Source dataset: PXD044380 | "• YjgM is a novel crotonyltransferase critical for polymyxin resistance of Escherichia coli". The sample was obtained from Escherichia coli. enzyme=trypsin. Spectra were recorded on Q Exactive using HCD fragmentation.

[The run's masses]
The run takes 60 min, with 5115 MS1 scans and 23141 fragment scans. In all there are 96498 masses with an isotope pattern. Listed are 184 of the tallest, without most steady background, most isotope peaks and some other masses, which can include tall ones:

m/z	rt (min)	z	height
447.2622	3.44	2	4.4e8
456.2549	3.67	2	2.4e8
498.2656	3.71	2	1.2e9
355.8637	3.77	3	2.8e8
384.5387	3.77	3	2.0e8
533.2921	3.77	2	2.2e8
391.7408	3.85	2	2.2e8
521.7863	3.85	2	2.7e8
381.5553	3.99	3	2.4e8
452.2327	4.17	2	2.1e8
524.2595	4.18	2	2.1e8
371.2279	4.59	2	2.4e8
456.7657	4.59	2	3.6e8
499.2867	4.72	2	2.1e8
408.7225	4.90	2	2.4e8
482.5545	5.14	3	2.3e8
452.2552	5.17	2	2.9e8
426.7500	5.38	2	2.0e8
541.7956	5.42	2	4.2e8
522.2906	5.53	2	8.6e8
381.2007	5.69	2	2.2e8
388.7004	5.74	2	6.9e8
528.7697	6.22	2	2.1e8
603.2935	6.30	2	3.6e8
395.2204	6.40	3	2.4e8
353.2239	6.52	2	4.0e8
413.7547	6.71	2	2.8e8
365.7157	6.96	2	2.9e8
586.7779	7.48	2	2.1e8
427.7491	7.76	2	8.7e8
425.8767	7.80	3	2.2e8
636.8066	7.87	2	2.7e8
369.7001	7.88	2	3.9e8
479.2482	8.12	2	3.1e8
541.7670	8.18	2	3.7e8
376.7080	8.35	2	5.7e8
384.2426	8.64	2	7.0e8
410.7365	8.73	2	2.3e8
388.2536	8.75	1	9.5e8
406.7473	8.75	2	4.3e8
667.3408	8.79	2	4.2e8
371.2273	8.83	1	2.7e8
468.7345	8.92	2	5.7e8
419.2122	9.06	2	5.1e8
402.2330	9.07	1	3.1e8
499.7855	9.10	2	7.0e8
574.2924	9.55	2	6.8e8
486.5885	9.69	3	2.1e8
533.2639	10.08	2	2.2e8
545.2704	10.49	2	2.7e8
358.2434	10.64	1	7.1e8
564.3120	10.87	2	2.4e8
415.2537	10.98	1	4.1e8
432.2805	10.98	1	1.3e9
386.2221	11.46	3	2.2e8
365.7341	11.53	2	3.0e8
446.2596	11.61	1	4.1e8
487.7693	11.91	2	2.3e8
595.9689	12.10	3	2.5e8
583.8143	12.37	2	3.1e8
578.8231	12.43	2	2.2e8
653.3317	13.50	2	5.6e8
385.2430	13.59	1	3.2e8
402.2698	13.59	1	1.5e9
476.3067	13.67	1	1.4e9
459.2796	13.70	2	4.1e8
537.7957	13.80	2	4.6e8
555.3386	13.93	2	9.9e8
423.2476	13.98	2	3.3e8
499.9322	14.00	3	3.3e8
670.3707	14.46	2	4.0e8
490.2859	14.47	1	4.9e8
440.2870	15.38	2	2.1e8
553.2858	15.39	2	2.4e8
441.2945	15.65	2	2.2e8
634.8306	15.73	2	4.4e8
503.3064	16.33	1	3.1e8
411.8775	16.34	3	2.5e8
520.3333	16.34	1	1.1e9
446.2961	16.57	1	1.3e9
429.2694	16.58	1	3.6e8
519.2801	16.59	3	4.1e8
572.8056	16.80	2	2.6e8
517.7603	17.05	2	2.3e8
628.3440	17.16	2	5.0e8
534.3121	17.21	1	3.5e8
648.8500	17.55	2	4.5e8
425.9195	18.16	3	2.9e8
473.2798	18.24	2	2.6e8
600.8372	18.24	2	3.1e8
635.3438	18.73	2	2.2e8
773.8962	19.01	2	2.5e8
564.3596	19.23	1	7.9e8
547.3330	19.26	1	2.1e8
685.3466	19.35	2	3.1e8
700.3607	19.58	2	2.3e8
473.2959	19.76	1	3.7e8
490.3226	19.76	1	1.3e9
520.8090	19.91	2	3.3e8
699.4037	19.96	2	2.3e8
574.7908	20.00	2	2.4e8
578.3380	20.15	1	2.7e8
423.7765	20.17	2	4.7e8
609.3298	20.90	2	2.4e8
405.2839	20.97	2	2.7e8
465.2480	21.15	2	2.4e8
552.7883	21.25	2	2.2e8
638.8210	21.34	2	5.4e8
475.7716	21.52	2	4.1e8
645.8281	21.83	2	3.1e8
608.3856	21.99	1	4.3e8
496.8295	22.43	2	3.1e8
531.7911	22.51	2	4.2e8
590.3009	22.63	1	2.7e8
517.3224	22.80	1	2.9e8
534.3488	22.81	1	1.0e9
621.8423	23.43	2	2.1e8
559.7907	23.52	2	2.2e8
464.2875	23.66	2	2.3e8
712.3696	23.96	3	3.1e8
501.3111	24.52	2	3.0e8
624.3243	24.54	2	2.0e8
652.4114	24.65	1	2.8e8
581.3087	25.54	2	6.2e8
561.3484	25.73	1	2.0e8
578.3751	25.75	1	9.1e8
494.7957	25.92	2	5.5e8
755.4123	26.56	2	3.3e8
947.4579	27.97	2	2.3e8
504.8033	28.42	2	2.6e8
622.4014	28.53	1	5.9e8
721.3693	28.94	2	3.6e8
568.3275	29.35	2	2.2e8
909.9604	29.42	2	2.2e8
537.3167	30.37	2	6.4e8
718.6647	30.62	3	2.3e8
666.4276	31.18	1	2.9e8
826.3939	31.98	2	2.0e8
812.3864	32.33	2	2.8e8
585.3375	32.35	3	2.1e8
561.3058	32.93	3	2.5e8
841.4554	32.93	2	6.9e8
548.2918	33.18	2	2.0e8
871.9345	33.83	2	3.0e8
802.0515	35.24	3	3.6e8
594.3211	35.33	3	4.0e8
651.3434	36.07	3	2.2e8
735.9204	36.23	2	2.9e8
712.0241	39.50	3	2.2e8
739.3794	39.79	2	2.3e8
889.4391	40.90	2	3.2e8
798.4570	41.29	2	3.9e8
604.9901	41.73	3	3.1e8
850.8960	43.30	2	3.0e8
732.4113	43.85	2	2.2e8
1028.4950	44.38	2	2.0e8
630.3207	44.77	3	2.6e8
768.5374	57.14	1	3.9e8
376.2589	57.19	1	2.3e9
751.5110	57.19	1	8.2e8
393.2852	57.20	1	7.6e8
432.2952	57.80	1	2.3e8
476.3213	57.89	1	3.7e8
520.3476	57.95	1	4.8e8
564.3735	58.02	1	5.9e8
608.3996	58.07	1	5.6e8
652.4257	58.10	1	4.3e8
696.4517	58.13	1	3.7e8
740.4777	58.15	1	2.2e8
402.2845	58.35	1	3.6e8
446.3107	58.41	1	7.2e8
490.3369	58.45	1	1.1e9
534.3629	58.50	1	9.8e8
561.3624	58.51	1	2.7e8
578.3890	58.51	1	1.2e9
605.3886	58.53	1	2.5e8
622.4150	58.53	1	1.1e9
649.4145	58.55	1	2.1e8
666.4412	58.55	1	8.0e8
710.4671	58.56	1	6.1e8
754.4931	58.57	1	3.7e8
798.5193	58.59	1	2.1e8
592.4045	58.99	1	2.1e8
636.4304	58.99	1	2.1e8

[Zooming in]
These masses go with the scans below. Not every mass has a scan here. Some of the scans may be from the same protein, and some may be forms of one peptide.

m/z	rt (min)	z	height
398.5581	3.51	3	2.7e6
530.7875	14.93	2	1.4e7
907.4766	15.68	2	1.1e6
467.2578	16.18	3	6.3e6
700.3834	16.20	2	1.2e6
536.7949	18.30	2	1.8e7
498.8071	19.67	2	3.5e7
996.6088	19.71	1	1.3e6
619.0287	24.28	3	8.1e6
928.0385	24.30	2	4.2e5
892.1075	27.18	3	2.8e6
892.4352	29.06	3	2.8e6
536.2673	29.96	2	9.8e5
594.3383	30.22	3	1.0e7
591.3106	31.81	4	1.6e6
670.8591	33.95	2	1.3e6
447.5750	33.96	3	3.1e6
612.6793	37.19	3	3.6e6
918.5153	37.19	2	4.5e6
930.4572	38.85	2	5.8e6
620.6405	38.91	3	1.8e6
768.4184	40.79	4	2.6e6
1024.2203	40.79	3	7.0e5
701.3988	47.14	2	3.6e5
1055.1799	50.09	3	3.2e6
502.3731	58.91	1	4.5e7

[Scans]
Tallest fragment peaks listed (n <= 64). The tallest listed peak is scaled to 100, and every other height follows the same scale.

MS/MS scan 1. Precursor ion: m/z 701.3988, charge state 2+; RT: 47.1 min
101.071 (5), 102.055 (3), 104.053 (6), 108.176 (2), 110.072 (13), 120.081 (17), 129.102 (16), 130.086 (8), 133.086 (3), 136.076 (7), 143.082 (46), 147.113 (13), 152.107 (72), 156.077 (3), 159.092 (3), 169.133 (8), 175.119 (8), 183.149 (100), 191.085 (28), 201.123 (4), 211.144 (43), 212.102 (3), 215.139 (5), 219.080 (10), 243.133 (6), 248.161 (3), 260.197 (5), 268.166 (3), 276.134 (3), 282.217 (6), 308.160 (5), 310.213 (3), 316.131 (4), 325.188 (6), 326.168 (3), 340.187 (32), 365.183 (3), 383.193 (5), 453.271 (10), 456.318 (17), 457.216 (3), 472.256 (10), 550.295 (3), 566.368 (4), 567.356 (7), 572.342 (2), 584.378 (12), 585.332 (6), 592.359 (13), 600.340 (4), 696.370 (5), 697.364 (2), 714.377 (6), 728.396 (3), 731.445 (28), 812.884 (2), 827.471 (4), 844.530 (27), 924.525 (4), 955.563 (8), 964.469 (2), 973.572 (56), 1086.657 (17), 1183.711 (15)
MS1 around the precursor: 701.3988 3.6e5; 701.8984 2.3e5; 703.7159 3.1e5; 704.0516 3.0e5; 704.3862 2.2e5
Sequence: SMPIELFQK(cr)LK, 90%
Protein: Periplasmic oligopeptide-binding protein OppA (oppA, P23843)
Ions assigned: y7 (973.572) | PIE internal (340.187) | a2 (191.085) | y5 (731.445) | y6 (844.530) | imm F (120.081) | y8 (1086.657) | y3 (456.318) | y1-H2O (129.102) | y9 (1183.711) | y9^2 (592.359) | y1 (147.113) | y4 (584.378) | PIEL internal (453.271) | b2 (219.080) | FQK(cr) internal (472.256) | y7-H2O (955.563) | y1-NH3 (130.086) | y4-NH3 (567.356) | imm M (104.053) | y2 (260.197) | imm Q (101.071) | b3 (316.131) | y4-H2O (566.368) | PIELF internal (600.340) | PIELFQ internal (728.396) | imm E (102.055)

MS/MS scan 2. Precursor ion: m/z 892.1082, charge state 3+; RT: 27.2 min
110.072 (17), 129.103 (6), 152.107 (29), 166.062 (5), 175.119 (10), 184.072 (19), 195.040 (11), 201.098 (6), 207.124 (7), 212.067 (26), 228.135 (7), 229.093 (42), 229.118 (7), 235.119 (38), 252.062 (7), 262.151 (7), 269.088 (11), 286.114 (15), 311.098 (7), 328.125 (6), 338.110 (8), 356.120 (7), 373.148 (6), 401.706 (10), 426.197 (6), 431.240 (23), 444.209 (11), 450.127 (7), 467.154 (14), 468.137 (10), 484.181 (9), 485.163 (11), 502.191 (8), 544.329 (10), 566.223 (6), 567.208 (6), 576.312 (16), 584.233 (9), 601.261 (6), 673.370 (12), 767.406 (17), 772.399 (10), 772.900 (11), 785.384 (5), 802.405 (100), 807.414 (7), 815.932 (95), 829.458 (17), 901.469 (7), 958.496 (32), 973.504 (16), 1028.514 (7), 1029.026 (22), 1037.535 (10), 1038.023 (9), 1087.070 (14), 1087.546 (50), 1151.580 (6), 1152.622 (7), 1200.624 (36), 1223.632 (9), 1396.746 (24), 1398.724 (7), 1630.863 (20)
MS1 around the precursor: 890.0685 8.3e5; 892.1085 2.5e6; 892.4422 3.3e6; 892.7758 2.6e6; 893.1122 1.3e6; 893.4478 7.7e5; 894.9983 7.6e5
Sequence: NNGSEVQSLDPHK(cr)IEGVPESNISR, 99%
Protein: Periplasmic oligopeptide-binding protein OppA (oppA, P23843)
Ions assigned: y7 (802.405) | y14^2 (815.932) | y10 (1087.546) | b2 (229.093) | PH internal (235.119) | y11 (1200.624) | y9 (958.496) | b2-NH3 (212.067) | y12 (1396.746) | PHK(cr) internal (431.240) | y18-NH3^2 (1029.026) | y14 (1630.863) | y13^2 (767.406) | imm H (110.072) | y17^2 (973.504) | y5 (576.312) | b3 (286.114) | y19^2 (1087.070) | PHK(cr)IE internal (673.370) | b3-NH3 (269.088) | b5-NH3 (485.163) | SEVQ internal (444.209) | y18^2 (1037.535) | y7^2 (401.706) | PHK(cr)I internal (544.329) | y1 (175.119) | b5-H2O (484.181) | b6-NH3 (584.233) | b5 (502.191) | EV internal (229.118) | VQ internal (228.135) | y2 (262.151) | PH-CO internal (207.124) | y8 (901.469) | b4-NH3 (356.120) | y14-NH3^2 (807.414) | a2 (201.098) | y20^2 (1151.580) | b4 (373.148) | b6 (601.261) | y7-NH3 (785.384)

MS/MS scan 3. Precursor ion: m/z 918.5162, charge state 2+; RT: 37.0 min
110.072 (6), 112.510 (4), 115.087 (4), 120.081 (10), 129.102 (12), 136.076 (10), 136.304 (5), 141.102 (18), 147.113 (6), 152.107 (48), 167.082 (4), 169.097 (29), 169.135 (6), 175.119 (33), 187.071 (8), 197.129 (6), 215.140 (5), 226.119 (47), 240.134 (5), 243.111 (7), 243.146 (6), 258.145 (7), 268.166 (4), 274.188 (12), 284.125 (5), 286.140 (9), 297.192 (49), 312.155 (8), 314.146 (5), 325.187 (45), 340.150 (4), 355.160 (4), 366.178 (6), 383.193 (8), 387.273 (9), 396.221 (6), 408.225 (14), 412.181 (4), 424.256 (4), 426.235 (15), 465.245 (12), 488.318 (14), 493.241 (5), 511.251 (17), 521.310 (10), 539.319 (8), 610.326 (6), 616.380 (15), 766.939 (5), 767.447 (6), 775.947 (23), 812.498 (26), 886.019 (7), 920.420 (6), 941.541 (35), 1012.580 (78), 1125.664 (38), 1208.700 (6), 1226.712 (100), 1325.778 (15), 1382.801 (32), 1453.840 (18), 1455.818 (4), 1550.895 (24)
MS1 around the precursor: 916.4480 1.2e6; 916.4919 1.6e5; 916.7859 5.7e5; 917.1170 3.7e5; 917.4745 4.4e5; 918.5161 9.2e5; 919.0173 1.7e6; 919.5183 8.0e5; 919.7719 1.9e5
Sequence: ADVPAGVTLAEK(cr)QTLVR, 90%
Protein: Periplasmic oligopeptide-binding protein OppA (oppA, P23843)
Ions assigned: y10 (1226.712) | y8 (1012.580) | K(cr)Q-CO internal (297.192) | PAG internal (226.119) | K(cr)Q internal (325.187) | y9 (1125.664) | y7 (941.541) | y1 (175.119) | y12 (1382.801) | PA internal (169.097) | y6 (812.498) | y14 (1550.895) | y14^2 (775.947) | y13 (1453.840) | PA-CO internal (141.102) | b6 (511.251) | y5 (616.380) | K(cr)QT internal (426.235) | y11 (1325.778) | K(cr)QT-H2O internal (408.225) | y4 (488.318) | y2 (274.188) | b3 (286.140) | y3 (387.273) | b2 (187.071) | DVP internal (312.155) | K(cr)QTL internal (539.319) | b4 (383.193) | a3 (258.145) | VP-CO internal (169.135) | y14-H2O^2 iso1 (767.447) | y10-H2O (1208.700) | VP internal (197.129) | b7 (610.326) | b6-H2O (493.241) | TL internal (215.140) | y14-H2O^2 (766.939) | VPA internal (268.166)

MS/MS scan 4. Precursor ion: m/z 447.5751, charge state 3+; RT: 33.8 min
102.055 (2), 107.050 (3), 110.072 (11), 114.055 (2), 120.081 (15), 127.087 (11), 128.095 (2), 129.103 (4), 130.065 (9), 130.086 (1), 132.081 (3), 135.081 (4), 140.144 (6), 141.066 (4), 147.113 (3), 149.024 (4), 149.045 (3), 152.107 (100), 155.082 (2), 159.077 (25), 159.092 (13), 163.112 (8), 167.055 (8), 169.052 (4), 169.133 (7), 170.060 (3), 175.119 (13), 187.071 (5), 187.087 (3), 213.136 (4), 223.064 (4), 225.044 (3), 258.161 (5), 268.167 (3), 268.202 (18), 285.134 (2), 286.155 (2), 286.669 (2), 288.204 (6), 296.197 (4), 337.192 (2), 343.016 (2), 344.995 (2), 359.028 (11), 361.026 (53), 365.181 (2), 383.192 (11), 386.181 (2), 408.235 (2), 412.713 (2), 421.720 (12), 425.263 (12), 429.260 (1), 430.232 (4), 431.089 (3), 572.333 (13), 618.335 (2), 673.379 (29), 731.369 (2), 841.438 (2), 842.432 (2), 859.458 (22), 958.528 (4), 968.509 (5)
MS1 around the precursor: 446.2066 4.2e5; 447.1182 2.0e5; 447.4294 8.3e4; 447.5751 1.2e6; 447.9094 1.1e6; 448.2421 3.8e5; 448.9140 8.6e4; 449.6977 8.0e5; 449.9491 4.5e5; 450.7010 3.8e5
Sequence: DAK(cr)VWTFHLR, 99%
Protein: Periplasmic oligopeptide-binding protein OppA (oppA, P23843)
Ions assigned: y5 (673.379) | a2 (159.077) | y6 (859.458) | imm F (120.081) | y4 (572.333) | imm W (159.092) | y1 (175.119) | y6-NH3^2 (421.720) | y3 (425.263) | imm H (110.072) | b3 (383.192) | y2 (288.204) | b2 (187.071) | y7 (958.528) | y6^2 (430.232) | y3^2 (213.136) | y5^2 (337.192) | b3-H2O (365.181) | y3-NH3 (408.235) | TFH internal (386.181) | y6-NH3 (842.432) | y4^2 (286.669)

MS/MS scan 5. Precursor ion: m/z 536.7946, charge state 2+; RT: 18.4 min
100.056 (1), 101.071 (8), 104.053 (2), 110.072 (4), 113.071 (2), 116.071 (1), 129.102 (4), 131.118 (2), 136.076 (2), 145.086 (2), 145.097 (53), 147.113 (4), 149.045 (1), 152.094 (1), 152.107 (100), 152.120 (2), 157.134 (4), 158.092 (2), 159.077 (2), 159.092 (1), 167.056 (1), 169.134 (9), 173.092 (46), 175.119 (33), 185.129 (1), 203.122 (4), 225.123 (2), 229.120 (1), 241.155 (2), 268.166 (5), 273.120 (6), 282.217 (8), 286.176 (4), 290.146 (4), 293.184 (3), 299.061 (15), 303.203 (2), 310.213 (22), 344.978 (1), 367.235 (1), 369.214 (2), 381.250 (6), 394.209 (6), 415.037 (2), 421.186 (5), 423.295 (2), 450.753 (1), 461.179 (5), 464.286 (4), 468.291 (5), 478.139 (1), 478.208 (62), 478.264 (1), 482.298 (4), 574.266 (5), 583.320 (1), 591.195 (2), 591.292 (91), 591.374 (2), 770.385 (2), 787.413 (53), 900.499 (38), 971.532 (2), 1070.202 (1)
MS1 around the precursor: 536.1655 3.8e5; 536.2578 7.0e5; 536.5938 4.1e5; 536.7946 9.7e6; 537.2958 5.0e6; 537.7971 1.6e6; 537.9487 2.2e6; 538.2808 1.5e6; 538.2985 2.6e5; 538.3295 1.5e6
Sequence: TALK(cr)LGMDR, 99%
Protein: Periplasmic oligopeptide-binding protein OppA (oppA, P23843)
Ions assigned: y5 (591.292) | y4 (478.208) | y6 (787.413) | a2 (145.097) | b2 (173.092) | y7 (900.499) | y1 (175.119) | LK(cr) internal (310.213) | LK(cr)-CO internal (282.217) | ALK(cr) internal (381.250) | y6^2 (394.209) | y2-NH3 (273.120) | y3 (421.186) | y4-NH3 (461.179) | b3-H2O (268.166) | y5-NH3 (574.266) | AL-CO internal (157.134) | b4-H2O (464.286) | y2 (290.146) | b3 (286.176) | b4 (482.298) | y8 (971.532) | imm M (104.053) | LK(cr)L internal (423.295) | y1-NH3 (158.092) | y6-NH3 (770.385) | AL internal (185.129) | y7^2 (450.753) | K(cr)LG internal (367.235)

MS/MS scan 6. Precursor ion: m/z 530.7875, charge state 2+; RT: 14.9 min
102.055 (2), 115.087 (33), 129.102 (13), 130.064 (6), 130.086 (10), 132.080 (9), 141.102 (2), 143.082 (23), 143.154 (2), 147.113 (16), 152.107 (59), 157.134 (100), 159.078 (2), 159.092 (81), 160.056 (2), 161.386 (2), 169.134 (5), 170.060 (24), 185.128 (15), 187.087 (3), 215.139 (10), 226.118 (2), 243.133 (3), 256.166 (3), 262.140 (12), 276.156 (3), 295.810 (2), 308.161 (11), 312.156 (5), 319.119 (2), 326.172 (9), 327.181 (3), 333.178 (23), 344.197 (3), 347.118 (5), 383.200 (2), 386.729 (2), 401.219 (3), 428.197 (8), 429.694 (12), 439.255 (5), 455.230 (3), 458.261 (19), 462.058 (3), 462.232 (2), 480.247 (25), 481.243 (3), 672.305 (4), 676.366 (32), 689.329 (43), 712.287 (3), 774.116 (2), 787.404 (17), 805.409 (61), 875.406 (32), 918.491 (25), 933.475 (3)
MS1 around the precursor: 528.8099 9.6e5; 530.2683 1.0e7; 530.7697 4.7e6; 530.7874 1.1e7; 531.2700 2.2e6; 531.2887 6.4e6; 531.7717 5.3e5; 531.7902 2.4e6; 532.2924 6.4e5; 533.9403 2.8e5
Sequence: AAIEK(cr)FGEK, 99%
Protein: Periplasmic oligopeptide-binding protein OppA (oppA, P23843)
Ions assigned: y6 (805.409) | a2 (115.087) | y5 (676.366) | y4 (480.247) | y7 (918.491) | b2 (143.082) | y3 (333.178) | y6-H2O (787.404) | y1 (147.113) | y1-H2O (129.102) | y1-NH3 (130.086) | IEK(cr) internal (439.255) | y2 (276.156) | K(cr)FG internal (401.219) | b3 (256.166) | y4-H2O (462.232) | imm E (102.055)

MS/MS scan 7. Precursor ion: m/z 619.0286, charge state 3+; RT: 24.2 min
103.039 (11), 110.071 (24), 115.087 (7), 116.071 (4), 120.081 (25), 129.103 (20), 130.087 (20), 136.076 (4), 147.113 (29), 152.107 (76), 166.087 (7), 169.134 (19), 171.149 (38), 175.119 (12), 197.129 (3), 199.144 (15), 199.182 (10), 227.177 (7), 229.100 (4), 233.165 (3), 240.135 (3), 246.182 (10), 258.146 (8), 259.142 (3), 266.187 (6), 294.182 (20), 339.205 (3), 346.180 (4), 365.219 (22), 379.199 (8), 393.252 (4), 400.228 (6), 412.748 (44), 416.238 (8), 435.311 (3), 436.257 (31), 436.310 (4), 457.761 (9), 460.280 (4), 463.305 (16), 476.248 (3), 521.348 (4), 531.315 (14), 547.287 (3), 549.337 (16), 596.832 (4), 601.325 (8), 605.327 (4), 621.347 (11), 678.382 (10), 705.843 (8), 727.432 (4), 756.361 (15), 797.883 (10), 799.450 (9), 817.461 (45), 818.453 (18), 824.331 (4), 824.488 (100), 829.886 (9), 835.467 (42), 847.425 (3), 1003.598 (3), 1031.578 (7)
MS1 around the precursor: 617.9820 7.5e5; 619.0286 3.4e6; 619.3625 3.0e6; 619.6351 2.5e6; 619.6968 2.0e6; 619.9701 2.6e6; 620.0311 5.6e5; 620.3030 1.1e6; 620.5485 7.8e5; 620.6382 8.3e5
Sequence: LLVHPSTSPVPK(cr)AAIEK, 99%
Protein: Periplasmic oligopeptide-binding protein OppA (oppA, P23843)
Ions assigned: y7 (824.488) | b8-H2O (817.461) | y7^2 (412.748) | b8 (835.467) | PK(cr)AA internal (436.257) | y1 (147.113) | imm H (110.071) | PK(cr)A internal (365.219) | y1-H2O (129.103) | PK(cr) internal (294.182) | y1-NH3 (130.087) | PV-CO internal (169.134) | b4 (463.305) | PK(cr)AAI internal (549.337) | y5 (531.315) | PK(cr)AAIE internal (678.382) | a2 (199.182) | b9-H2O^2 (457.761) | y2-H2O (258.146) | b10 (1031.578) | b2 (227.177) | PK(cr)-CO internal (266.187) | VPK(cr) internal (393.252) | y6 (727.432) | y4 (460.280) | a10 (1003.598) | a4 (435.311) | K(cr)AA internal (339.205) | PV internal (197.129)

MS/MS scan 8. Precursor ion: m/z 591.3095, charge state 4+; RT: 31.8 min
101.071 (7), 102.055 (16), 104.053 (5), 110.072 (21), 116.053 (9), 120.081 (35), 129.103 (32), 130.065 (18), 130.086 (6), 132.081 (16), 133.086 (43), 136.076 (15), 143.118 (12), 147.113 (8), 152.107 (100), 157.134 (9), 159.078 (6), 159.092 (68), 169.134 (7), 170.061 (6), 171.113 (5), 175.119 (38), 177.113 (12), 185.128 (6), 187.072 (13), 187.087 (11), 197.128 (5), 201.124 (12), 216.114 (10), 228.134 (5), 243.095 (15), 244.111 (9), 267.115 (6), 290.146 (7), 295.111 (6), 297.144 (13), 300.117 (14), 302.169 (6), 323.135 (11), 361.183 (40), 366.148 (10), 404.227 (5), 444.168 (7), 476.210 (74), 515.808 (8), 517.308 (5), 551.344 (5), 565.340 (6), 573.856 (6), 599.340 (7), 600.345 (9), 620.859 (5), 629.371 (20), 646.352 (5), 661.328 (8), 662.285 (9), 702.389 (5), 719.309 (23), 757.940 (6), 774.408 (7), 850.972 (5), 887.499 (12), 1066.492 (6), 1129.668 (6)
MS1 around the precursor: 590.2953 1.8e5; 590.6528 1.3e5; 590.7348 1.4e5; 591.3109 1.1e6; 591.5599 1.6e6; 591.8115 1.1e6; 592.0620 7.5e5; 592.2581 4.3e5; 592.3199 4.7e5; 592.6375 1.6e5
Sequence: KIDGLGIK(cr)HVQLSGEGWDADR, 75%; else K(cr)IDGLGIKHVQLSGEGWDADR, 25%
The doubt is over which residue is modified.
Protein: Peptidase B (pepB, P58473)
Ions assigned (top candidate): y4 (476.210) | imm W (159.092) | y3 (361.183) | y1 (175.119) | y6 (719.309) | imm H (110.072) | b11^2 (629.371) | imm E (102.055) | y5-NH3^2 (323.135) | y5 (662.285) | b9^2 (515.808) | y2 (290.146) | imm Q (101.071) | b10^2 (565.340) | b14^2 (757.940) | b10 (1129.668) | b16^2 (850.972) | GLG internal (228.134) | b11-NH3^2 (620.859)

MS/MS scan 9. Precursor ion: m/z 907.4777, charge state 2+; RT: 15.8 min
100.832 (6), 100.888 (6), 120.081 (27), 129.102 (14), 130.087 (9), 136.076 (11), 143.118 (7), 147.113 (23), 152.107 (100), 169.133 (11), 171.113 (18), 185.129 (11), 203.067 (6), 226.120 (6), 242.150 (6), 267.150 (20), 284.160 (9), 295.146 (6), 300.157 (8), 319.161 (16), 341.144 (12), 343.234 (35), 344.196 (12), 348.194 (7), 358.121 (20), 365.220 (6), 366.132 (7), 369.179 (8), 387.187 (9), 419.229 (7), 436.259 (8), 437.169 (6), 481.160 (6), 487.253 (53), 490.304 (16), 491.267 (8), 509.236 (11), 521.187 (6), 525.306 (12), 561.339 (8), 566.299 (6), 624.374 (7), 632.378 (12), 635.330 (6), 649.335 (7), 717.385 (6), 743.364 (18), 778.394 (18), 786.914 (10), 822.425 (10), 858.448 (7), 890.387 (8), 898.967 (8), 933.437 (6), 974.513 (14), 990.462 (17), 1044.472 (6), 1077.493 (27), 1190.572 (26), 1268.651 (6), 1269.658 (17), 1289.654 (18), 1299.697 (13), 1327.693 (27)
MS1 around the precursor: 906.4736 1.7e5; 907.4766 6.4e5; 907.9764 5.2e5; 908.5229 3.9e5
Sequence: no confident match

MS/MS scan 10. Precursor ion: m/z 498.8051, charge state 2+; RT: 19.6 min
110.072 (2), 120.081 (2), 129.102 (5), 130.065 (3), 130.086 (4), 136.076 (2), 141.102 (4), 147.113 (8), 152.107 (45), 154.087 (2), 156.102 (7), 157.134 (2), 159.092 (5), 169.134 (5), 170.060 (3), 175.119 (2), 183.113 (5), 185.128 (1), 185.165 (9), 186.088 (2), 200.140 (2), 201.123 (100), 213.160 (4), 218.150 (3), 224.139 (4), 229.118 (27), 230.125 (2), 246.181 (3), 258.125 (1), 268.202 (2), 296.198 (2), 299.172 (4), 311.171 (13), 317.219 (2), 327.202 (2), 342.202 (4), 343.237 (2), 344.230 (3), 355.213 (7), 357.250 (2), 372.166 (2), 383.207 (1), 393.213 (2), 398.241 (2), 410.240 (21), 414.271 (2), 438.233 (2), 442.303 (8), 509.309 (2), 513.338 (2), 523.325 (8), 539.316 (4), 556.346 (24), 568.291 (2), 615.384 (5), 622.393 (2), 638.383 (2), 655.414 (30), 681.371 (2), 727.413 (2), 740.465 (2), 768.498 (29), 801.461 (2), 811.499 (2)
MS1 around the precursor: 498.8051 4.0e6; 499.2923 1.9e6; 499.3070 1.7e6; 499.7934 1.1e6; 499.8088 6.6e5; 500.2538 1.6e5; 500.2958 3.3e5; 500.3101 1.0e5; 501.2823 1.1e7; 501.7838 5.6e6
Sequence: DIIVNK(cr)VK, 90%
Protein: Periplasmic oligopeptide-binding protein OppA (oppA, P23843)
Ions assigned: a2 (201.123) | y5 (655.414) | y6 (768.498) | b2 (229.118) | y4 (556.346) | VNK(cr) internal (410.240) | NK(cr) internal (311.171) | IV-CO internal (185.165) | y1 (147.113) | IVNK(cr) internal (523.325) | y3 (442.303) | y1-H2O (129.102) | b3 (342.202) | y4-NH3 (539.316) | IV internal (213.160) | y1-NH3 (130.086) | y2 (246.181) | VNK(cr)V internal (509.309) | K(cr)V-CO internal (268.202) | IVN internal (327.202) | K(cr)V internal (296.198) | y5-NH3 (638.383)

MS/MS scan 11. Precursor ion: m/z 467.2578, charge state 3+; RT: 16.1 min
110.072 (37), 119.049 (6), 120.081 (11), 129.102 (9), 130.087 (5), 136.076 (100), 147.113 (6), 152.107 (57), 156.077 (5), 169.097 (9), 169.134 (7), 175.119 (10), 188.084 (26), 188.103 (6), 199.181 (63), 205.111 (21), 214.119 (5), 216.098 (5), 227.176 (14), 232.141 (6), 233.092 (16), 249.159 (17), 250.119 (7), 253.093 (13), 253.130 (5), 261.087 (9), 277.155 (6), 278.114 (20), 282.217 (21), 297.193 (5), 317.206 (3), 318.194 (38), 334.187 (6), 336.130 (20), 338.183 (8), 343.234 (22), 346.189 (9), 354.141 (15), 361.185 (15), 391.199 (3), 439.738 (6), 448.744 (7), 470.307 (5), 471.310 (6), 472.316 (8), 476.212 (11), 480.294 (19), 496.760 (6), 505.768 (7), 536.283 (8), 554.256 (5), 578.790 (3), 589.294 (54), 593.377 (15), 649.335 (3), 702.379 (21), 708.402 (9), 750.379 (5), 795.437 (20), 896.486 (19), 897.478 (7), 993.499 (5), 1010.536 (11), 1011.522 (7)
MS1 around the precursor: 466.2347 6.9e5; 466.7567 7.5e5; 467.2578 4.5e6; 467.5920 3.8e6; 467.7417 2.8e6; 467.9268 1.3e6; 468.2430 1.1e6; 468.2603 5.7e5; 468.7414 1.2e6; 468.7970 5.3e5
Sequence: LLYNTSDLHK(cr)K, 90%
Protein: Periplasmic oligopeptide-binding protein OppA (oppA, P23843)
Ions assigned: imm Y (136.076) | a2 (199.181) | imm H (110.072) | y2 (343.234) | YN internal (278.114) | y6 (795.437) | y3 (480.294) | y7 (896.486) | LY-CO internal (249.159) | y4 (593.377) | b2 (227.176) | y8 (1010.536) | y1-H2O (129.102) | y5-NH3^2 (346.189) | y5 (708.402) | y8^2 (505.768) | y7^2 (448.744) | YN-CO internal (250.119) | y3-NH3^2 (232.141) | y7-H2O^2 (439.738) | NT-CO internal (188.103) | LY internal (277.155) | y1 (147.113) | HK(cr) internal (334.187) | y8-H2O^2 (496.760) | y1-NH3 (130.087) | NT internal (216.098) | y4^2 (297.193) | y8-NH3 (993.499) | LYN internal (391.199) | y9-NH3^2 (578.790)

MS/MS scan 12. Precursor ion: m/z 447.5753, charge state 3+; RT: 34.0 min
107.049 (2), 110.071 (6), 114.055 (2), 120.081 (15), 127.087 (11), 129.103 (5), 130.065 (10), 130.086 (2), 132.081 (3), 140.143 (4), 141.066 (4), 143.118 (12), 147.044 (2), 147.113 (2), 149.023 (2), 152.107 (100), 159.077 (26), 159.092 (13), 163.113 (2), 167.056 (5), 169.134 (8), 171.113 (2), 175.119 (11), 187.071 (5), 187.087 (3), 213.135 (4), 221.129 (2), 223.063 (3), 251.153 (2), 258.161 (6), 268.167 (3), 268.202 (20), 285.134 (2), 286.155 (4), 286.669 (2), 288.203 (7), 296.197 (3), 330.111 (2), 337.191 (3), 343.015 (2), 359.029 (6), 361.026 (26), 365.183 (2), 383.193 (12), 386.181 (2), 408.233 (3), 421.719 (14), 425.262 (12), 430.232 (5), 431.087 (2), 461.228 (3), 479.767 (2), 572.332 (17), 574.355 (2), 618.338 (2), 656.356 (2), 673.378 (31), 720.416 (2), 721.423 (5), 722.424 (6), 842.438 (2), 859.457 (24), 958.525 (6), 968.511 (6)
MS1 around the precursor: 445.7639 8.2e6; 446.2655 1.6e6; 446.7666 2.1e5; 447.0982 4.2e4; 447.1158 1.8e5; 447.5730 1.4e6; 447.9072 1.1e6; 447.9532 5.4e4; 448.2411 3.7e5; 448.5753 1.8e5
Same precursor as scan 4 and at about the same time. Shared peaks include scan 4's y3^2, y4, y4^2, y5, y5^2, y6, y6^2 and y7.
Sequence: DAK(cr)VWTFHLR, 99%
Protein: Periplasmic oligopeptide-binding protein OppA (oppA, P23843)
Ions assigned: y5 (673.378) | a2 (159.077) | y6 (859.457) | K(cr)V-CO internal (268.202) | y4 (572.332) | imm F (120.081) | y6-NH3^2 (421.719) | imm W (159.092) | b3 (383.193) | y3 (425.262) | y1 (175.119) | y2 (288.203) | imm H (110.071) | y7 (958.525) | VW-CO internal (258.161) | b2 (187.071) | y6^2 (430.232) | y3^2 (213.135) | VW internal (286.155) | y5^2 (337.191) | K(cr)V internal (296.197) | y3-NH3 (408.233) | AK(cr) internal (268.167) | b3-H2O (365.183) | y7^2 (479.767) | FH internal (285.134) | y4^2 (286.669) | TFH internal (386.181) | y6-NH3 (842.438) | y5-NH3 (656.356)

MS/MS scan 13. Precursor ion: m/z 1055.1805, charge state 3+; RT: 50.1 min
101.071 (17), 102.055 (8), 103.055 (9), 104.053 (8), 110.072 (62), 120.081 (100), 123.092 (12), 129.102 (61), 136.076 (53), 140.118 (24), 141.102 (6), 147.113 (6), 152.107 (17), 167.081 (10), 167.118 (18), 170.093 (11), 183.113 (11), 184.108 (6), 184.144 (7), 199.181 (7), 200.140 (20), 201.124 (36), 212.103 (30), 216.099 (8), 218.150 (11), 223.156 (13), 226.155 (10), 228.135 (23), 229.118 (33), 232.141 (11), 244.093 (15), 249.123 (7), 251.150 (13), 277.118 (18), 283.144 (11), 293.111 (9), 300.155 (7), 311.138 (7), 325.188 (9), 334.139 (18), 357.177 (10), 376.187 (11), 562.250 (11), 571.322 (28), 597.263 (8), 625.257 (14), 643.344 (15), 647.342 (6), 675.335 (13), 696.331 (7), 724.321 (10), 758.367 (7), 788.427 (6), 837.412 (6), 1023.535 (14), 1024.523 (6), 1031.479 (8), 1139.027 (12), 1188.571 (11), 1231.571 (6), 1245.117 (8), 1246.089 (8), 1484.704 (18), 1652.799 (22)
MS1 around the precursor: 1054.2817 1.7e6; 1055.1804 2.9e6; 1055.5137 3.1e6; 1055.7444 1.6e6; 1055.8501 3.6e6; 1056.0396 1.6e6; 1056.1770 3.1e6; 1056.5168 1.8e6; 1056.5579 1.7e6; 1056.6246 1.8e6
Sequence: DLFEGLLVSDLDGHPAPGVAESWDNK(cr)DAK, 99%
Protein: Periplasmic oligopeptide-binding protein OppA (oppA, P23843)
Ions assigned: imm F (120.081) | imm H (110.072) | y1-H2O (129.102) | a2 (201.124) | b2 (229.118) | GVA internal (228.135) | y15 (1652.799) | y2-H2O (200.140) | FEG internal (334.139) | y13 (1484.704) | y5 (643.344) | b6 (675.335) | y21^2 (1139.027) | b5 (562.250) | b3 (376.187) | y2 (218.150) | y22^2 (1188.571) | GVAE internal (357.177) | APGV internal (325.188) | y23^2 (1245.117) | imm E (102.055) | y8 (1031.479) | y6 (758.367) | EGL internal (300.155) | y10 (1231.571) | a6 (647.342) | y1 (147.113) | b7 (788.427)

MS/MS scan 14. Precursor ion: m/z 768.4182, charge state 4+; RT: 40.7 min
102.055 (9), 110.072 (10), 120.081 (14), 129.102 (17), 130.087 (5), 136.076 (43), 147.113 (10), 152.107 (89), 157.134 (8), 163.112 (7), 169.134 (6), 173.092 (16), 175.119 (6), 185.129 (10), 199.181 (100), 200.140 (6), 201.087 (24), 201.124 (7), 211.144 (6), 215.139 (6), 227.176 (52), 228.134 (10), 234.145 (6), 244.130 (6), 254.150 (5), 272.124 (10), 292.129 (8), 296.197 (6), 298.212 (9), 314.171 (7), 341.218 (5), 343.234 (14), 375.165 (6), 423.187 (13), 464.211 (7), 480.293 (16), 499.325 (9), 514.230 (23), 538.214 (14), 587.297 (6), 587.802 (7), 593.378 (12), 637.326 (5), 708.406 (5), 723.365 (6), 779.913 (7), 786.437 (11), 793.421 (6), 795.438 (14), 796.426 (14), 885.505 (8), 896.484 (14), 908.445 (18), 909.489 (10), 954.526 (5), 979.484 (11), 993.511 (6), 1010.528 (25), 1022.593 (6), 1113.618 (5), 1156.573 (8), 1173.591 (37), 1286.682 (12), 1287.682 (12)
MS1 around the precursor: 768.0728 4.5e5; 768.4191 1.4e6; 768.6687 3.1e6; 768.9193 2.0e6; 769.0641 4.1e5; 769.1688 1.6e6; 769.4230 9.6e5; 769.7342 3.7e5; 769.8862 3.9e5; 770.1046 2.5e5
Against scan 11, this peptide measures about 1670.89 Da heavier. The peaks in common include scan 11's y1, y2, y3, y4, y5, y6, y7 and y8.
Sequence: LLAEAGYTADKPLTINLLYNTSDLHK(cr)K, 90%
Protein: Periplasmic oligopeptide-binding protein OppA (oppA, P23843)
Ions assigned: a2 (199.181) | b2 (227.176) | imm Y (136.076) | y9 (1173.591) | y8 (1010.528) | AE internal (201.087) | y1-H2O (129.102) | y3 (480.293) | TA internal (173.092) | y6 (795.438) | y2 (343.234) | y7 (896.484) | y4 (593.378) | b24-NH3^2 (1287.682) | y10 (1286.682) | IN internal (228.134) | AEA internal (272.124) | imm H (110.072) | y1 (147.113) | LA internal (185.129) | imm E (102.055) | b3 (298.212) | AGY internal (292.129) | y9-NH3 (1156.573) | LA-CO internal (157.134) | LAE internal (314.171) | y9^2 iso1 (587.802) | LT internal (215.139) | y9^2 (587.297) | PL internal (211.144) | IN-CO internal (200.140) | DK internal (244.130) | y1-NH3 (130.087) | y5 (708.406) | INL internal (341.218)

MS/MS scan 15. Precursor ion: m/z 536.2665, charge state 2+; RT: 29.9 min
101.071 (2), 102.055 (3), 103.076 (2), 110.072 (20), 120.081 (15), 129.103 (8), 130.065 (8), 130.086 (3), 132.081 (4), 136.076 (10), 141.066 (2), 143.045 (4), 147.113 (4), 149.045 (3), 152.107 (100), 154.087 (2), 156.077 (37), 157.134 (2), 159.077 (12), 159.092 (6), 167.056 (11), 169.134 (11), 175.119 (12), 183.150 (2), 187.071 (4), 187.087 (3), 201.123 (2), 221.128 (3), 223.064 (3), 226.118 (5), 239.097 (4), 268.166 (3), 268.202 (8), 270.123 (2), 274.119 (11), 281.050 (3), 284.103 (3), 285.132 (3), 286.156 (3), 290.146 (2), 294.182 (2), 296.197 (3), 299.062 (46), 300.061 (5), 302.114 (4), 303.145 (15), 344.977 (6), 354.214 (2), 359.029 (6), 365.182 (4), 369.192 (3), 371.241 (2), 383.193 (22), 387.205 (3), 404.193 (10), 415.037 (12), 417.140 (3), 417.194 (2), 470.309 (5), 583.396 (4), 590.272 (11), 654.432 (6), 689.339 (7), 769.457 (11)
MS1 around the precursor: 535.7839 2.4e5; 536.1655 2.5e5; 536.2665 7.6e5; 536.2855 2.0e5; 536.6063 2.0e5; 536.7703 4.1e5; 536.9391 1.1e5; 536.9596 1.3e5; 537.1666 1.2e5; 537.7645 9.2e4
Relative to scan 4, this peptide measures about 269.19 Da lighter. Shared peaks include that scan's b2 and b3. Moved by the same mass: scan 4's y3 to 156.077 (y1 here), y4 to 303.145 (y2 here), y5 to 404.193 (y3 here), y6 to 590.272 (y4 here), y7 to 689.339 (y5 here).
Sequence: DAK(cr)VWTFH, 90%
Protein: Periplasmic oligopeptide-binding protein OppA (oppA, P23843)
Ions assigned: y1 (156.077) | b3 (383.193) | imm H (110.072) | imm F (120.081) | y2 (303.145) | a2 (159.077) | y4 (590.272) | y3 (404.193) | y5 (689.339) | imm W (159.092) | b3-H2O (365.182) | b2 (187.071) | y2-H2O (285.132) | VWT-H2O internal (369.192) | VWT internal (387.205)

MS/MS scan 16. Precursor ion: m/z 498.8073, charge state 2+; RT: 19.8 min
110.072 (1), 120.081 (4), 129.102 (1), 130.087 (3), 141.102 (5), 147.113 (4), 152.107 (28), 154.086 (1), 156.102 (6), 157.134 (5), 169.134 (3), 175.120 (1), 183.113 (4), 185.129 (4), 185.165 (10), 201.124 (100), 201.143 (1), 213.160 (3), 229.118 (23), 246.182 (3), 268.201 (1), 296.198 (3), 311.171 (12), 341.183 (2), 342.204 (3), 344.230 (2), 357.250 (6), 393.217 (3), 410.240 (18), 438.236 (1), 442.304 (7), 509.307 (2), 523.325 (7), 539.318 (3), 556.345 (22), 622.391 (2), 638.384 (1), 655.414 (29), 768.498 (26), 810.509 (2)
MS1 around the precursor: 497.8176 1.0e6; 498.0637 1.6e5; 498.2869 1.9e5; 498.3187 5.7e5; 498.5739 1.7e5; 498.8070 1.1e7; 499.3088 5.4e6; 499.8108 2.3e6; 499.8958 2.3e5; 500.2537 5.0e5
The same precursor as scan 10 and at about the same time. Recurring here: that scan's b2, b3, y1, y2, y3, y4, y5 and y6.
Sequence: DIIVNK(cr)VK, 99%
Protein: Periplasmic oligopeptide-binding protein OppA (oppA, P23843)
Ions assigned: a2 (201.124) | y5 (655.414) | y6 (768.498) | b2 (229.118) | y4 (556.345) | VNK(cr) internal (410.240) | NK(cr) internal (311.171) | IV-CO internal (185.165) | y3 (442.304) | IVNK(cr) internal (523.325) | y1 (147.113) | y4-NH3 (539.318) | y2 (246.182) | IV internal (213.160) | b3 (342.204) | K(cr)V internal (296.198) | y1-NH3 (130.087) | VNK(cr)V internal (509.307) | K(cr)V-CO internal (268.201) | y5-NH3 (638.384) | y1-H2O (129.102)

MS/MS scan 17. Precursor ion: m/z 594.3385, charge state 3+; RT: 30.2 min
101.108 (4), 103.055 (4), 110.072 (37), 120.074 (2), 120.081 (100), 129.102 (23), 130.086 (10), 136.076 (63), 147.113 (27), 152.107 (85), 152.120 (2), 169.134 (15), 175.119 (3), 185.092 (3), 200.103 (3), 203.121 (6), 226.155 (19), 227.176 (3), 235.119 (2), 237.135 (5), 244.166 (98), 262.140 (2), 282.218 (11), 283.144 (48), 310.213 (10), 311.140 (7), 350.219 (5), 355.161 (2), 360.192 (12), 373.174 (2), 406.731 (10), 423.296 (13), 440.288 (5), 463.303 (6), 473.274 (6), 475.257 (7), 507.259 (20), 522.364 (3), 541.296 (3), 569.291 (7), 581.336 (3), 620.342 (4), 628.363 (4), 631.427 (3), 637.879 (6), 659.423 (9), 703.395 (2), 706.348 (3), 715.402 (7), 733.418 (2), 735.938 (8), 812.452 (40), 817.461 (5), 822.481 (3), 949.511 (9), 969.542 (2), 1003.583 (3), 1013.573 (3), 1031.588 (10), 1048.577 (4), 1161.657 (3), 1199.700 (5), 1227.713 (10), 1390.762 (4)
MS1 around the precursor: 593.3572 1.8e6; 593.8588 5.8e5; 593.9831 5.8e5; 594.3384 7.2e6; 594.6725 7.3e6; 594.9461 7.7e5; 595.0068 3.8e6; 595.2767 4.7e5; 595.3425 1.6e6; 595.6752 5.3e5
Sequence: FYK(cr)LLVHPSTSPVPK, 90%
Protein: Periplasmic oligopeptide-binding protein OppA (oppA, P23843)
Ions assigned: imm F (120.081) | y2 (244.166) | imm Y (136.076) | a2 (283.144) | y8 (812.452) | imm H (110.072) | y1 (147.113) | y1-H2O (129.102) | b3 (507.259) | y2-H2O (226.155) | K(cr)LL internal (423.296) | YK(cr) internal (360.192) | K(cr)L-CO internal (282.218) | K(cr)L internal (310.213) | y8^2 (406.731) | y1-NH3 (130.086) | y9 (949.511) | y13^2 (735.938) | y7 (715.402) | PSTSPV internal (569.291) | b2 (311.140) | y9^2 (475.257) | LLVH internal (463.303) | y12^2 (637.879) | YK(cr)L internal (473.274) | y4 (440.288) | VH internal (237.135) | y14^2 (817.461) | LVH internal (350.219) | b4 (620.342) | y6 (628.363) | y10 (1048.577) | imm K (101.108) | y11^2 (581.336) | y11 (1161.657) | PS internal (185.092) | K(cr)LLV internal (522.364) | LL internal (227.176) | HP internal (235.119) | PSTS internal (373.174) | b7 (969.542) | b5 (733.418)

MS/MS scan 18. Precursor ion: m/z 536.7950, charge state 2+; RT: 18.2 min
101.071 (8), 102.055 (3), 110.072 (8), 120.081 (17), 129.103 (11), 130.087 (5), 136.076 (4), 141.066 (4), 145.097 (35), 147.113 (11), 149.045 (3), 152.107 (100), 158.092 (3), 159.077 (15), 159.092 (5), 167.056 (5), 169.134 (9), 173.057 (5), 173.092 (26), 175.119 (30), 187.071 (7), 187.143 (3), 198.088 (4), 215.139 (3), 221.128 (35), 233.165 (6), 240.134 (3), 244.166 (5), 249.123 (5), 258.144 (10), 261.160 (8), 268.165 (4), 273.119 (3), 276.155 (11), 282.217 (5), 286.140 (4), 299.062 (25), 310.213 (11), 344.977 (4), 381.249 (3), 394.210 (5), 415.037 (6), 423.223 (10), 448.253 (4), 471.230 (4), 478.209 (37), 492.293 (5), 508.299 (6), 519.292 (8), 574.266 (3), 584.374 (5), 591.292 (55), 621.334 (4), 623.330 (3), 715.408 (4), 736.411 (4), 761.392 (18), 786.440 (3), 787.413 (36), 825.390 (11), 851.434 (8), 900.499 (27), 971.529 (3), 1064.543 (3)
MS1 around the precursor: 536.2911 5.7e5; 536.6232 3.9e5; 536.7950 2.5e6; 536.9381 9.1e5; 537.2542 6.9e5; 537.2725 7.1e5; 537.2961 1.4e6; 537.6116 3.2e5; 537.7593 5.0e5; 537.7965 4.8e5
Same precursor as scan 5 and at about the same time. The peaks in common include scan 5's b2, y1, y4, y5, y6, y6^2, y7 and y8.
Sequence: TALK(cr)LGMDR, 99%
Protein: Periplasmic oligopeptide-binding protein OppA (oppA, P23843)
Ions assigned: y5 (591.292) | y4 (478.209) | y6 (787.413) | a2 (145.097) | y1 (175.119) | y7 (900.499) | b2 (173.092) | y6^2 (394.210) | b3-H2O (268.165) | y2-NH3 (273.119) | y1-NH3 (158.092) | ALK(cr) internal (381.249) | y8 (971.529) | y5-NH3 (574.266)

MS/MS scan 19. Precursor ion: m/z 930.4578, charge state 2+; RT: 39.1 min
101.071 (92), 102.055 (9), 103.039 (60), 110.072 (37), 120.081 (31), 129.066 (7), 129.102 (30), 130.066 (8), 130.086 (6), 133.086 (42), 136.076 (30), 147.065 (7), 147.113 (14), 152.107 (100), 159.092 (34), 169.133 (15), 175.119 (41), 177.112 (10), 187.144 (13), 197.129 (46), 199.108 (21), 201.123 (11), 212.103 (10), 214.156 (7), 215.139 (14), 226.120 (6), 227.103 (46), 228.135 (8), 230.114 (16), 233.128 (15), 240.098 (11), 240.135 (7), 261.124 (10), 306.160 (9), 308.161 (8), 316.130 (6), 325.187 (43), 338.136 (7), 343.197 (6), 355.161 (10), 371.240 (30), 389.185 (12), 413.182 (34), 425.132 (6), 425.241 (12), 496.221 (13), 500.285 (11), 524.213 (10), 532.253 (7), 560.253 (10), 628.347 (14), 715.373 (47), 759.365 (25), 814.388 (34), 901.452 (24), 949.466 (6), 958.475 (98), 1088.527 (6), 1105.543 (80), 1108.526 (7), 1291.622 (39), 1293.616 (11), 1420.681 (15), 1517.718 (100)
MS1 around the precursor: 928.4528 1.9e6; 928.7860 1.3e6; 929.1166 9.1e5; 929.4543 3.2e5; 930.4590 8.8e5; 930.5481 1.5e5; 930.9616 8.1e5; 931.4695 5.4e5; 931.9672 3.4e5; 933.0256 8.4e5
Sequence: LTQPEWFGWSQEK(cr)R, 99%
Protein: Periplasmic oligopeptide-binding protein OppA (oppA, P23843)
Ions assigned: y11 (1517.718) | y7 (958.475) | imm Q (101.071) | y8 (1105.543) | y5 (715.373) | b2-H2O (197.129) | PE internal (227.103) | b3-H2O (325.187) | y1 (175.119) | y9 (1291.622) | imm W (159.092) | y12-H2O^2 (814.388) | PEW internal (413.182) | imm F (120.081) | y2 (371.240) | y11^2 (759.365) | y6 (901.452) | PE-CO internal (199.108) | TQ internal (230.114) | b2 (215.139) | y4 (628.347) | a2 (187.144) | y3 (500.285) | TQ-H2O internal (212.103) | PEWF internal (560.253) | QPE internal (355.161) | imm E (102.055) | QP internal (226.120) | y8-NH3 (1088.527) | EW internal (316.130) | b3 (343.197)

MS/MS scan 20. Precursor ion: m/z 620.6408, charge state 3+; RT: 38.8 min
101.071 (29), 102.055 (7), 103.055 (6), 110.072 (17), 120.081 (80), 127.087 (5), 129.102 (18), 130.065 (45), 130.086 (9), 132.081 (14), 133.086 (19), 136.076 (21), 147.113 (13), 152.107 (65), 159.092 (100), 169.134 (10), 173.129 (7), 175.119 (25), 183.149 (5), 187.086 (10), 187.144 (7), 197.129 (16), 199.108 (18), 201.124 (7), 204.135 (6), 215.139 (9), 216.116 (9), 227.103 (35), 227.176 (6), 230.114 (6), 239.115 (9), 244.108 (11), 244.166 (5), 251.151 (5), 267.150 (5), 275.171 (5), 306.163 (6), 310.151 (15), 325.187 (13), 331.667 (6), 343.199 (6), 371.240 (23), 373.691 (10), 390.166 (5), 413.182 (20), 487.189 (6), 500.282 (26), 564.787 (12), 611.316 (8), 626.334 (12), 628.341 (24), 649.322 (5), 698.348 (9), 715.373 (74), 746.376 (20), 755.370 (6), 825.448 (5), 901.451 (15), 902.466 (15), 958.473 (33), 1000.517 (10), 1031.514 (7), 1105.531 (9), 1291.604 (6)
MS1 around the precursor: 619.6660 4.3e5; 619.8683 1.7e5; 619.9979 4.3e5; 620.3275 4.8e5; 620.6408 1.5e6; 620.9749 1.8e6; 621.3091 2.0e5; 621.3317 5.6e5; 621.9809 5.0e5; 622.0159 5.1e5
Same neutral mass as scan 19, in a different charge state and at about the same time. Shared peaks include scan 19's b3, y1, y2, y3, y4, y5, y6 and y7.
Sequence: LTQPEWFGWSQEK(cr)R, 99%
Protein: Periplasmic oligopeptide-binding protein OppA (oppA, P23843)
Ions assigned: imm W (159.092) | imm F (120.081) | y5 (715.373) | PE internal (227.103) | y7 (958.473) | imm Q (101.071) | y3 (500.282) | y1 (175.119) | y4 (628.341) | y2 (371.240) | PEW internal (413.182) | PE-CO internal (199.108) | b2-H2O (197.129) | y6 (901.451) | b3-H2O (325.187) | GW internal (244.108) | b2 (215.139) | y5-NH3 (698.348) | y4-NH3 (611.316) | a2 (187.144) | imm E (102.055) | b3 (343.199) | TQ internal (230.114) | y4-NH3^2 (306.163) | b6 (755.370)

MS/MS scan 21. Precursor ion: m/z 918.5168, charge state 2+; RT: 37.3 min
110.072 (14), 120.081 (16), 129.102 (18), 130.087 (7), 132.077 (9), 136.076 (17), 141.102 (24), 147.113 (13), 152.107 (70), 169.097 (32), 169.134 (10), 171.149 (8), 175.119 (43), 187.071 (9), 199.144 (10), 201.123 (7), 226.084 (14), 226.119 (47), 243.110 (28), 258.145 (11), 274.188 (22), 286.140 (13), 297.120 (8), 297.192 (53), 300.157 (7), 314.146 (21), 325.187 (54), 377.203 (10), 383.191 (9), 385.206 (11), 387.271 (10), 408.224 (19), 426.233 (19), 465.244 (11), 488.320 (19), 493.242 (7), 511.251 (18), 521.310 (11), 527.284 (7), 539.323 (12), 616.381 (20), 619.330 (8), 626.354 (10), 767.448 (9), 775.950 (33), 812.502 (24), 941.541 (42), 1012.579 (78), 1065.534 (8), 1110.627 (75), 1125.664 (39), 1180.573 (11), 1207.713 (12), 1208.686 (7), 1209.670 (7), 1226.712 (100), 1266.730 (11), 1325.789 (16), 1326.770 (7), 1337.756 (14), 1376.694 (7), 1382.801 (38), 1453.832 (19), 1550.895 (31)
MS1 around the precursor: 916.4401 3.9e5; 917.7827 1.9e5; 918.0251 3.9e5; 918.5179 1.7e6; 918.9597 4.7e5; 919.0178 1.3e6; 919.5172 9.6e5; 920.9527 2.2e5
The same precursor as scan 3 and at about the same time. Recurring here: scan 3's y8, y9, y10, y11, y12, y13, y14 and y14^2.
Sequence: ADVPAGVTLAEK(cr)QTLVR, 90%
Protein: Periplasmic oligopeptide-binding protein OppA (oppA, P23843)
Ions assigned: y10 (1226.712) | y8 (1012.579) | K(cr)Q internal (325.187) | K(cr)Q-CO internal (297.192) | PAG internal (226.119) | y1 (175.119) | y7 (941.541) | y9 (1125.664) | y12 (1382.801) | y14^2 (775.950) | PA internal (169.097) | y14 (1550.895) | PA-CO internal (141.102) | y6 (812.502) | y2 (274.188) | y5 (616.381) | K(cr)QT-H2O internal (408.224) | y13 (1453.832) | K(cr)QT internal (426.233) | y4 (488.320) | b6 (511.251) | y11 (1325.789) | b3 (286.140) | K(cr)QTL internal (539.323) | a3 (258.145) | y3 (387.271) | b2 (187.071) | b4 (383.191) | VT internal (201.123) | b6-H2O (493.242)

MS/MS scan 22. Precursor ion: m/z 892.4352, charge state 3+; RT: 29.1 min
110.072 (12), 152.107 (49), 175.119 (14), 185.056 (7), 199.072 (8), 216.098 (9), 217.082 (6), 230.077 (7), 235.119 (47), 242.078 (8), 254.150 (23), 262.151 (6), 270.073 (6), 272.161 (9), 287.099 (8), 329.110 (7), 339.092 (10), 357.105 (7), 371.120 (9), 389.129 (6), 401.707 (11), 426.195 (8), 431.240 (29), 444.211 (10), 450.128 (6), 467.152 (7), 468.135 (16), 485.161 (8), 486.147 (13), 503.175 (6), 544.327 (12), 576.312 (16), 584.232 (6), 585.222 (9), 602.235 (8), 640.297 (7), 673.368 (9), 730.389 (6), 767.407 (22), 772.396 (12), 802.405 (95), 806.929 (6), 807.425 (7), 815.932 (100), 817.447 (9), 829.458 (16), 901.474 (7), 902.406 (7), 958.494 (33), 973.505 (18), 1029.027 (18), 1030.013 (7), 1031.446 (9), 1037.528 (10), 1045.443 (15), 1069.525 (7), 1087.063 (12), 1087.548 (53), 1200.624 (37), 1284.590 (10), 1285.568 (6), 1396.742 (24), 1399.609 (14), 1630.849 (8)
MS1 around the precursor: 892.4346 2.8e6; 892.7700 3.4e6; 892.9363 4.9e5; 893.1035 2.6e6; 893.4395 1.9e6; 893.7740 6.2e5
Against scan 2, this peptide measures about 0.98 Da heavier. Shared peaks include that scan's y11, y12, y13^2, y14, y14^2, y17^2, y18^2 and y19^2. Shifted by that mass: scan 2's b2 to 230.077, b3 to 287.099, b5 to 503.175.
Sequence: NN(deam)GSEVQSLDPHK(cr)IEGVPESNISR, 85%; else another sequence or form, 15%
Protein: Periplasmic oligopeptide-binding protein OppA (oppA, P23843)
Ions assigned: y14^2 (815.932) | y7 (802.405) | y10 (1087.548) | PH internal (235.119) | y11 (1200.624) | y9 (958.494) | PHK(cr) internal (431.240) | y12 (1396.742) | GVP internal (254.150) | y13^2 (767.407) | y18-NH3^2 (1029.027) | y17^2 (973.505) | y5 (576.312) | b10 (1045.443) | y1 (175.119) | b5-NH3 (486.147) | PHK(cr)I internal (544.327) | imm H (110.072) | y19^2 (1087.063) | y7^2 (401.707) | y18^2 (1037.528) | SEVQ internal (444.211) | QS internal (216.098) | PHK(cr)IE internal (673.368) | b5-H2O (485.161) | y14 (1630.849) | SE-H2O internal (199.072) | b3 (287.099) | y8 (901.474) | b2 (230.077) | y14-NH3^2 (807.425) | y10-H2O (1069.525) | b4-NH3 (357.105) | y2 (262.151) | b3-NH3 (270.073) | N(deam)GSE internal (389.129) | SE internal (217.082) | b5 (503.175) | b6-H2O (584.232) | PHK(cr)IEG internal (730.389) | y14-H2O^2 (806.929)

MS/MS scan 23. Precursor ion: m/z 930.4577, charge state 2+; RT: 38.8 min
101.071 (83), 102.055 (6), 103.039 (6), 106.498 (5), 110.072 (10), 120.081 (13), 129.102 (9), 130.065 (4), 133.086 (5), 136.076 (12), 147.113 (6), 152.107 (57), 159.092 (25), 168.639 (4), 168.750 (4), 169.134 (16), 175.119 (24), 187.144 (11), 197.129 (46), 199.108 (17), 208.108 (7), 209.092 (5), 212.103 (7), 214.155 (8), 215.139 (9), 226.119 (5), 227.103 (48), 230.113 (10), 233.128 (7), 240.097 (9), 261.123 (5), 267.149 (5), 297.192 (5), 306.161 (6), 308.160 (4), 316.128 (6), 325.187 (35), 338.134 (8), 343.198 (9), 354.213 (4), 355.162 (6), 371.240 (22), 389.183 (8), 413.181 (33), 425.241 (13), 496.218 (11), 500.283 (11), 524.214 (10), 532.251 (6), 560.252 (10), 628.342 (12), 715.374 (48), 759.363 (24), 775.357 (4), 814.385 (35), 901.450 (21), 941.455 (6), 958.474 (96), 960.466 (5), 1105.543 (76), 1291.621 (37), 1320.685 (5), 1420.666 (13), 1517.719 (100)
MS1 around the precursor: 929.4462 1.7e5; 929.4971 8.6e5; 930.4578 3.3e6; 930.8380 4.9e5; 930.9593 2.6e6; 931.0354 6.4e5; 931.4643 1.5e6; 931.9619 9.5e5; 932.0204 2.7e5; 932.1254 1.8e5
Same precursor as scan 19 and at about the same time. The peaks in common include scan 19's y4, y5, y6, y7, y8, y9, y11 and y11^2.
Sequence: LTQPEWFGWSQEK(cr)R, 99%
Protein: Periplasmic oligopeptide-binding protein OppA (oppA, P23843)
Ions assigned: y11 (1517.719) | y7 (958.474) | imm Q (101.071) | y8 (1105.543) | y5 (715.374) | PE internal (227.103) | b2-H2O (197.129) | y9 (1291.621) | b3-H2O (325.187) | y12-H2O^2 (814.385) | PEW internal (413.181) | imm W (159.092) | y1 (175.119) | y11^2 (759.363) | y2 (371.240) | y6 (901.450) | PE-CO internal (199.108) | y10 (1420.666) | imm F (120.081) | y4 (628.342) | y3 (500.283) | a2 (187.144) | TQ internal (230.113) | PEWF internal (560.252) | b2 (215.139) | b3 (343.198) | TQ-H2O internal (212.103) | QPE internal (355.162) | b8-H2O (941.455) | EW internal (316.128) | imm E (102.055) | PE-H2O internal (209.092) | QP internal (226.119) | y2-NH3 (354.213)

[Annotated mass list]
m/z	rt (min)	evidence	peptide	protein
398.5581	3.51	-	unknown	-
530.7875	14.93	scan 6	AAIEK(cr)FGEK	oppA
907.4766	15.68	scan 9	unknown	-
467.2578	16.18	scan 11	LLYNTSDLHK(cr)K	oppA
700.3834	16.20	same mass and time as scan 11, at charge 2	LLYNTSDLHK(cr)K	oppA
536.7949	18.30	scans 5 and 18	TALK(cr)LGMDR	oppA
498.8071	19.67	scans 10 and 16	DIIVNK(cr)VK	oppA
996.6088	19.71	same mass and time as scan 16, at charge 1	DIIVNK(cr)VK	oppA
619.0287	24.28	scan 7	LLVHPSTSPVPK(cr)AAIEK	oppA
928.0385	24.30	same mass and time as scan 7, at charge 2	LLVHPSTSPVPK(cr)AAIEK	oppA
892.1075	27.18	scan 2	NNGSEVQSLDPHK(cr)IEGVPESNISR	oppA
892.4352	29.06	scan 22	NN(deam)GSEVQSLDPHK(cr)IEGVPESNISR	oppA
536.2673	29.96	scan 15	DAK(cr)VWTFH	oppA
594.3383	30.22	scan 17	FYK(cr)LLVHPSTSPVPK	oppA
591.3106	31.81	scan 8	KIDGLGIK(cr)HVQLSGEGWDADR (site uncertain)	pepB
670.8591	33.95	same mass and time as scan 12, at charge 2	DAK(cr)VWTFHLR	oppA
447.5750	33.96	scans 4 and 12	DAK(cr)VWTFHLR	oppA
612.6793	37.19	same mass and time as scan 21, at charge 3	ADVPAGVTLAEK(cr)QTLVR	oppA
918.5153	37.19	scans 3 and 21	ADVPAGVTLAEK(cr)QTLVR	oppA
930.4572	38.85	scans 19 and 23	LTQPEWFGWSQEK(cr)R	oppA
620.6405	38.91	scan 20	LTQPEWFGWSQEK(cr)R	oppA
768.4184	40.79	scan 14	LLAEAGYTADKPLTINLLYNTSDLHK(cr)K	oppA
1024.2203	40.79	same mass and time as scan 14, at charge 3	LLAEAGYTADKPLTINLLYNTSDLHK(cr)K	oppA
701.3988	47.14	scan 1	SMPIELFQK(cr)LK	oppA
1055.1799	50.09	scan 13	DLFEGLLVSDLDGHPAPGVAESWDNK(cr)DAK	oppA
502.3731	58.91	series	likely an ethoxylated polymer, one of a series 44.026 Da apart in neutral mass	-

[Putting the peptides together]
- Scans 1, 2, 3, 4, 5, 6, 7, 10, 11, 12, 13, 14, 15, 16, 17, 18, 19, 20, 21, 22 and 23: 14 peptides of Periplasmic oligopeptide-binding protein OppA (oppA, P23843). These scans cover residues 27-103, 181-204, 273-283, 317-333, 353-366 and 373-399 of its 543 residues.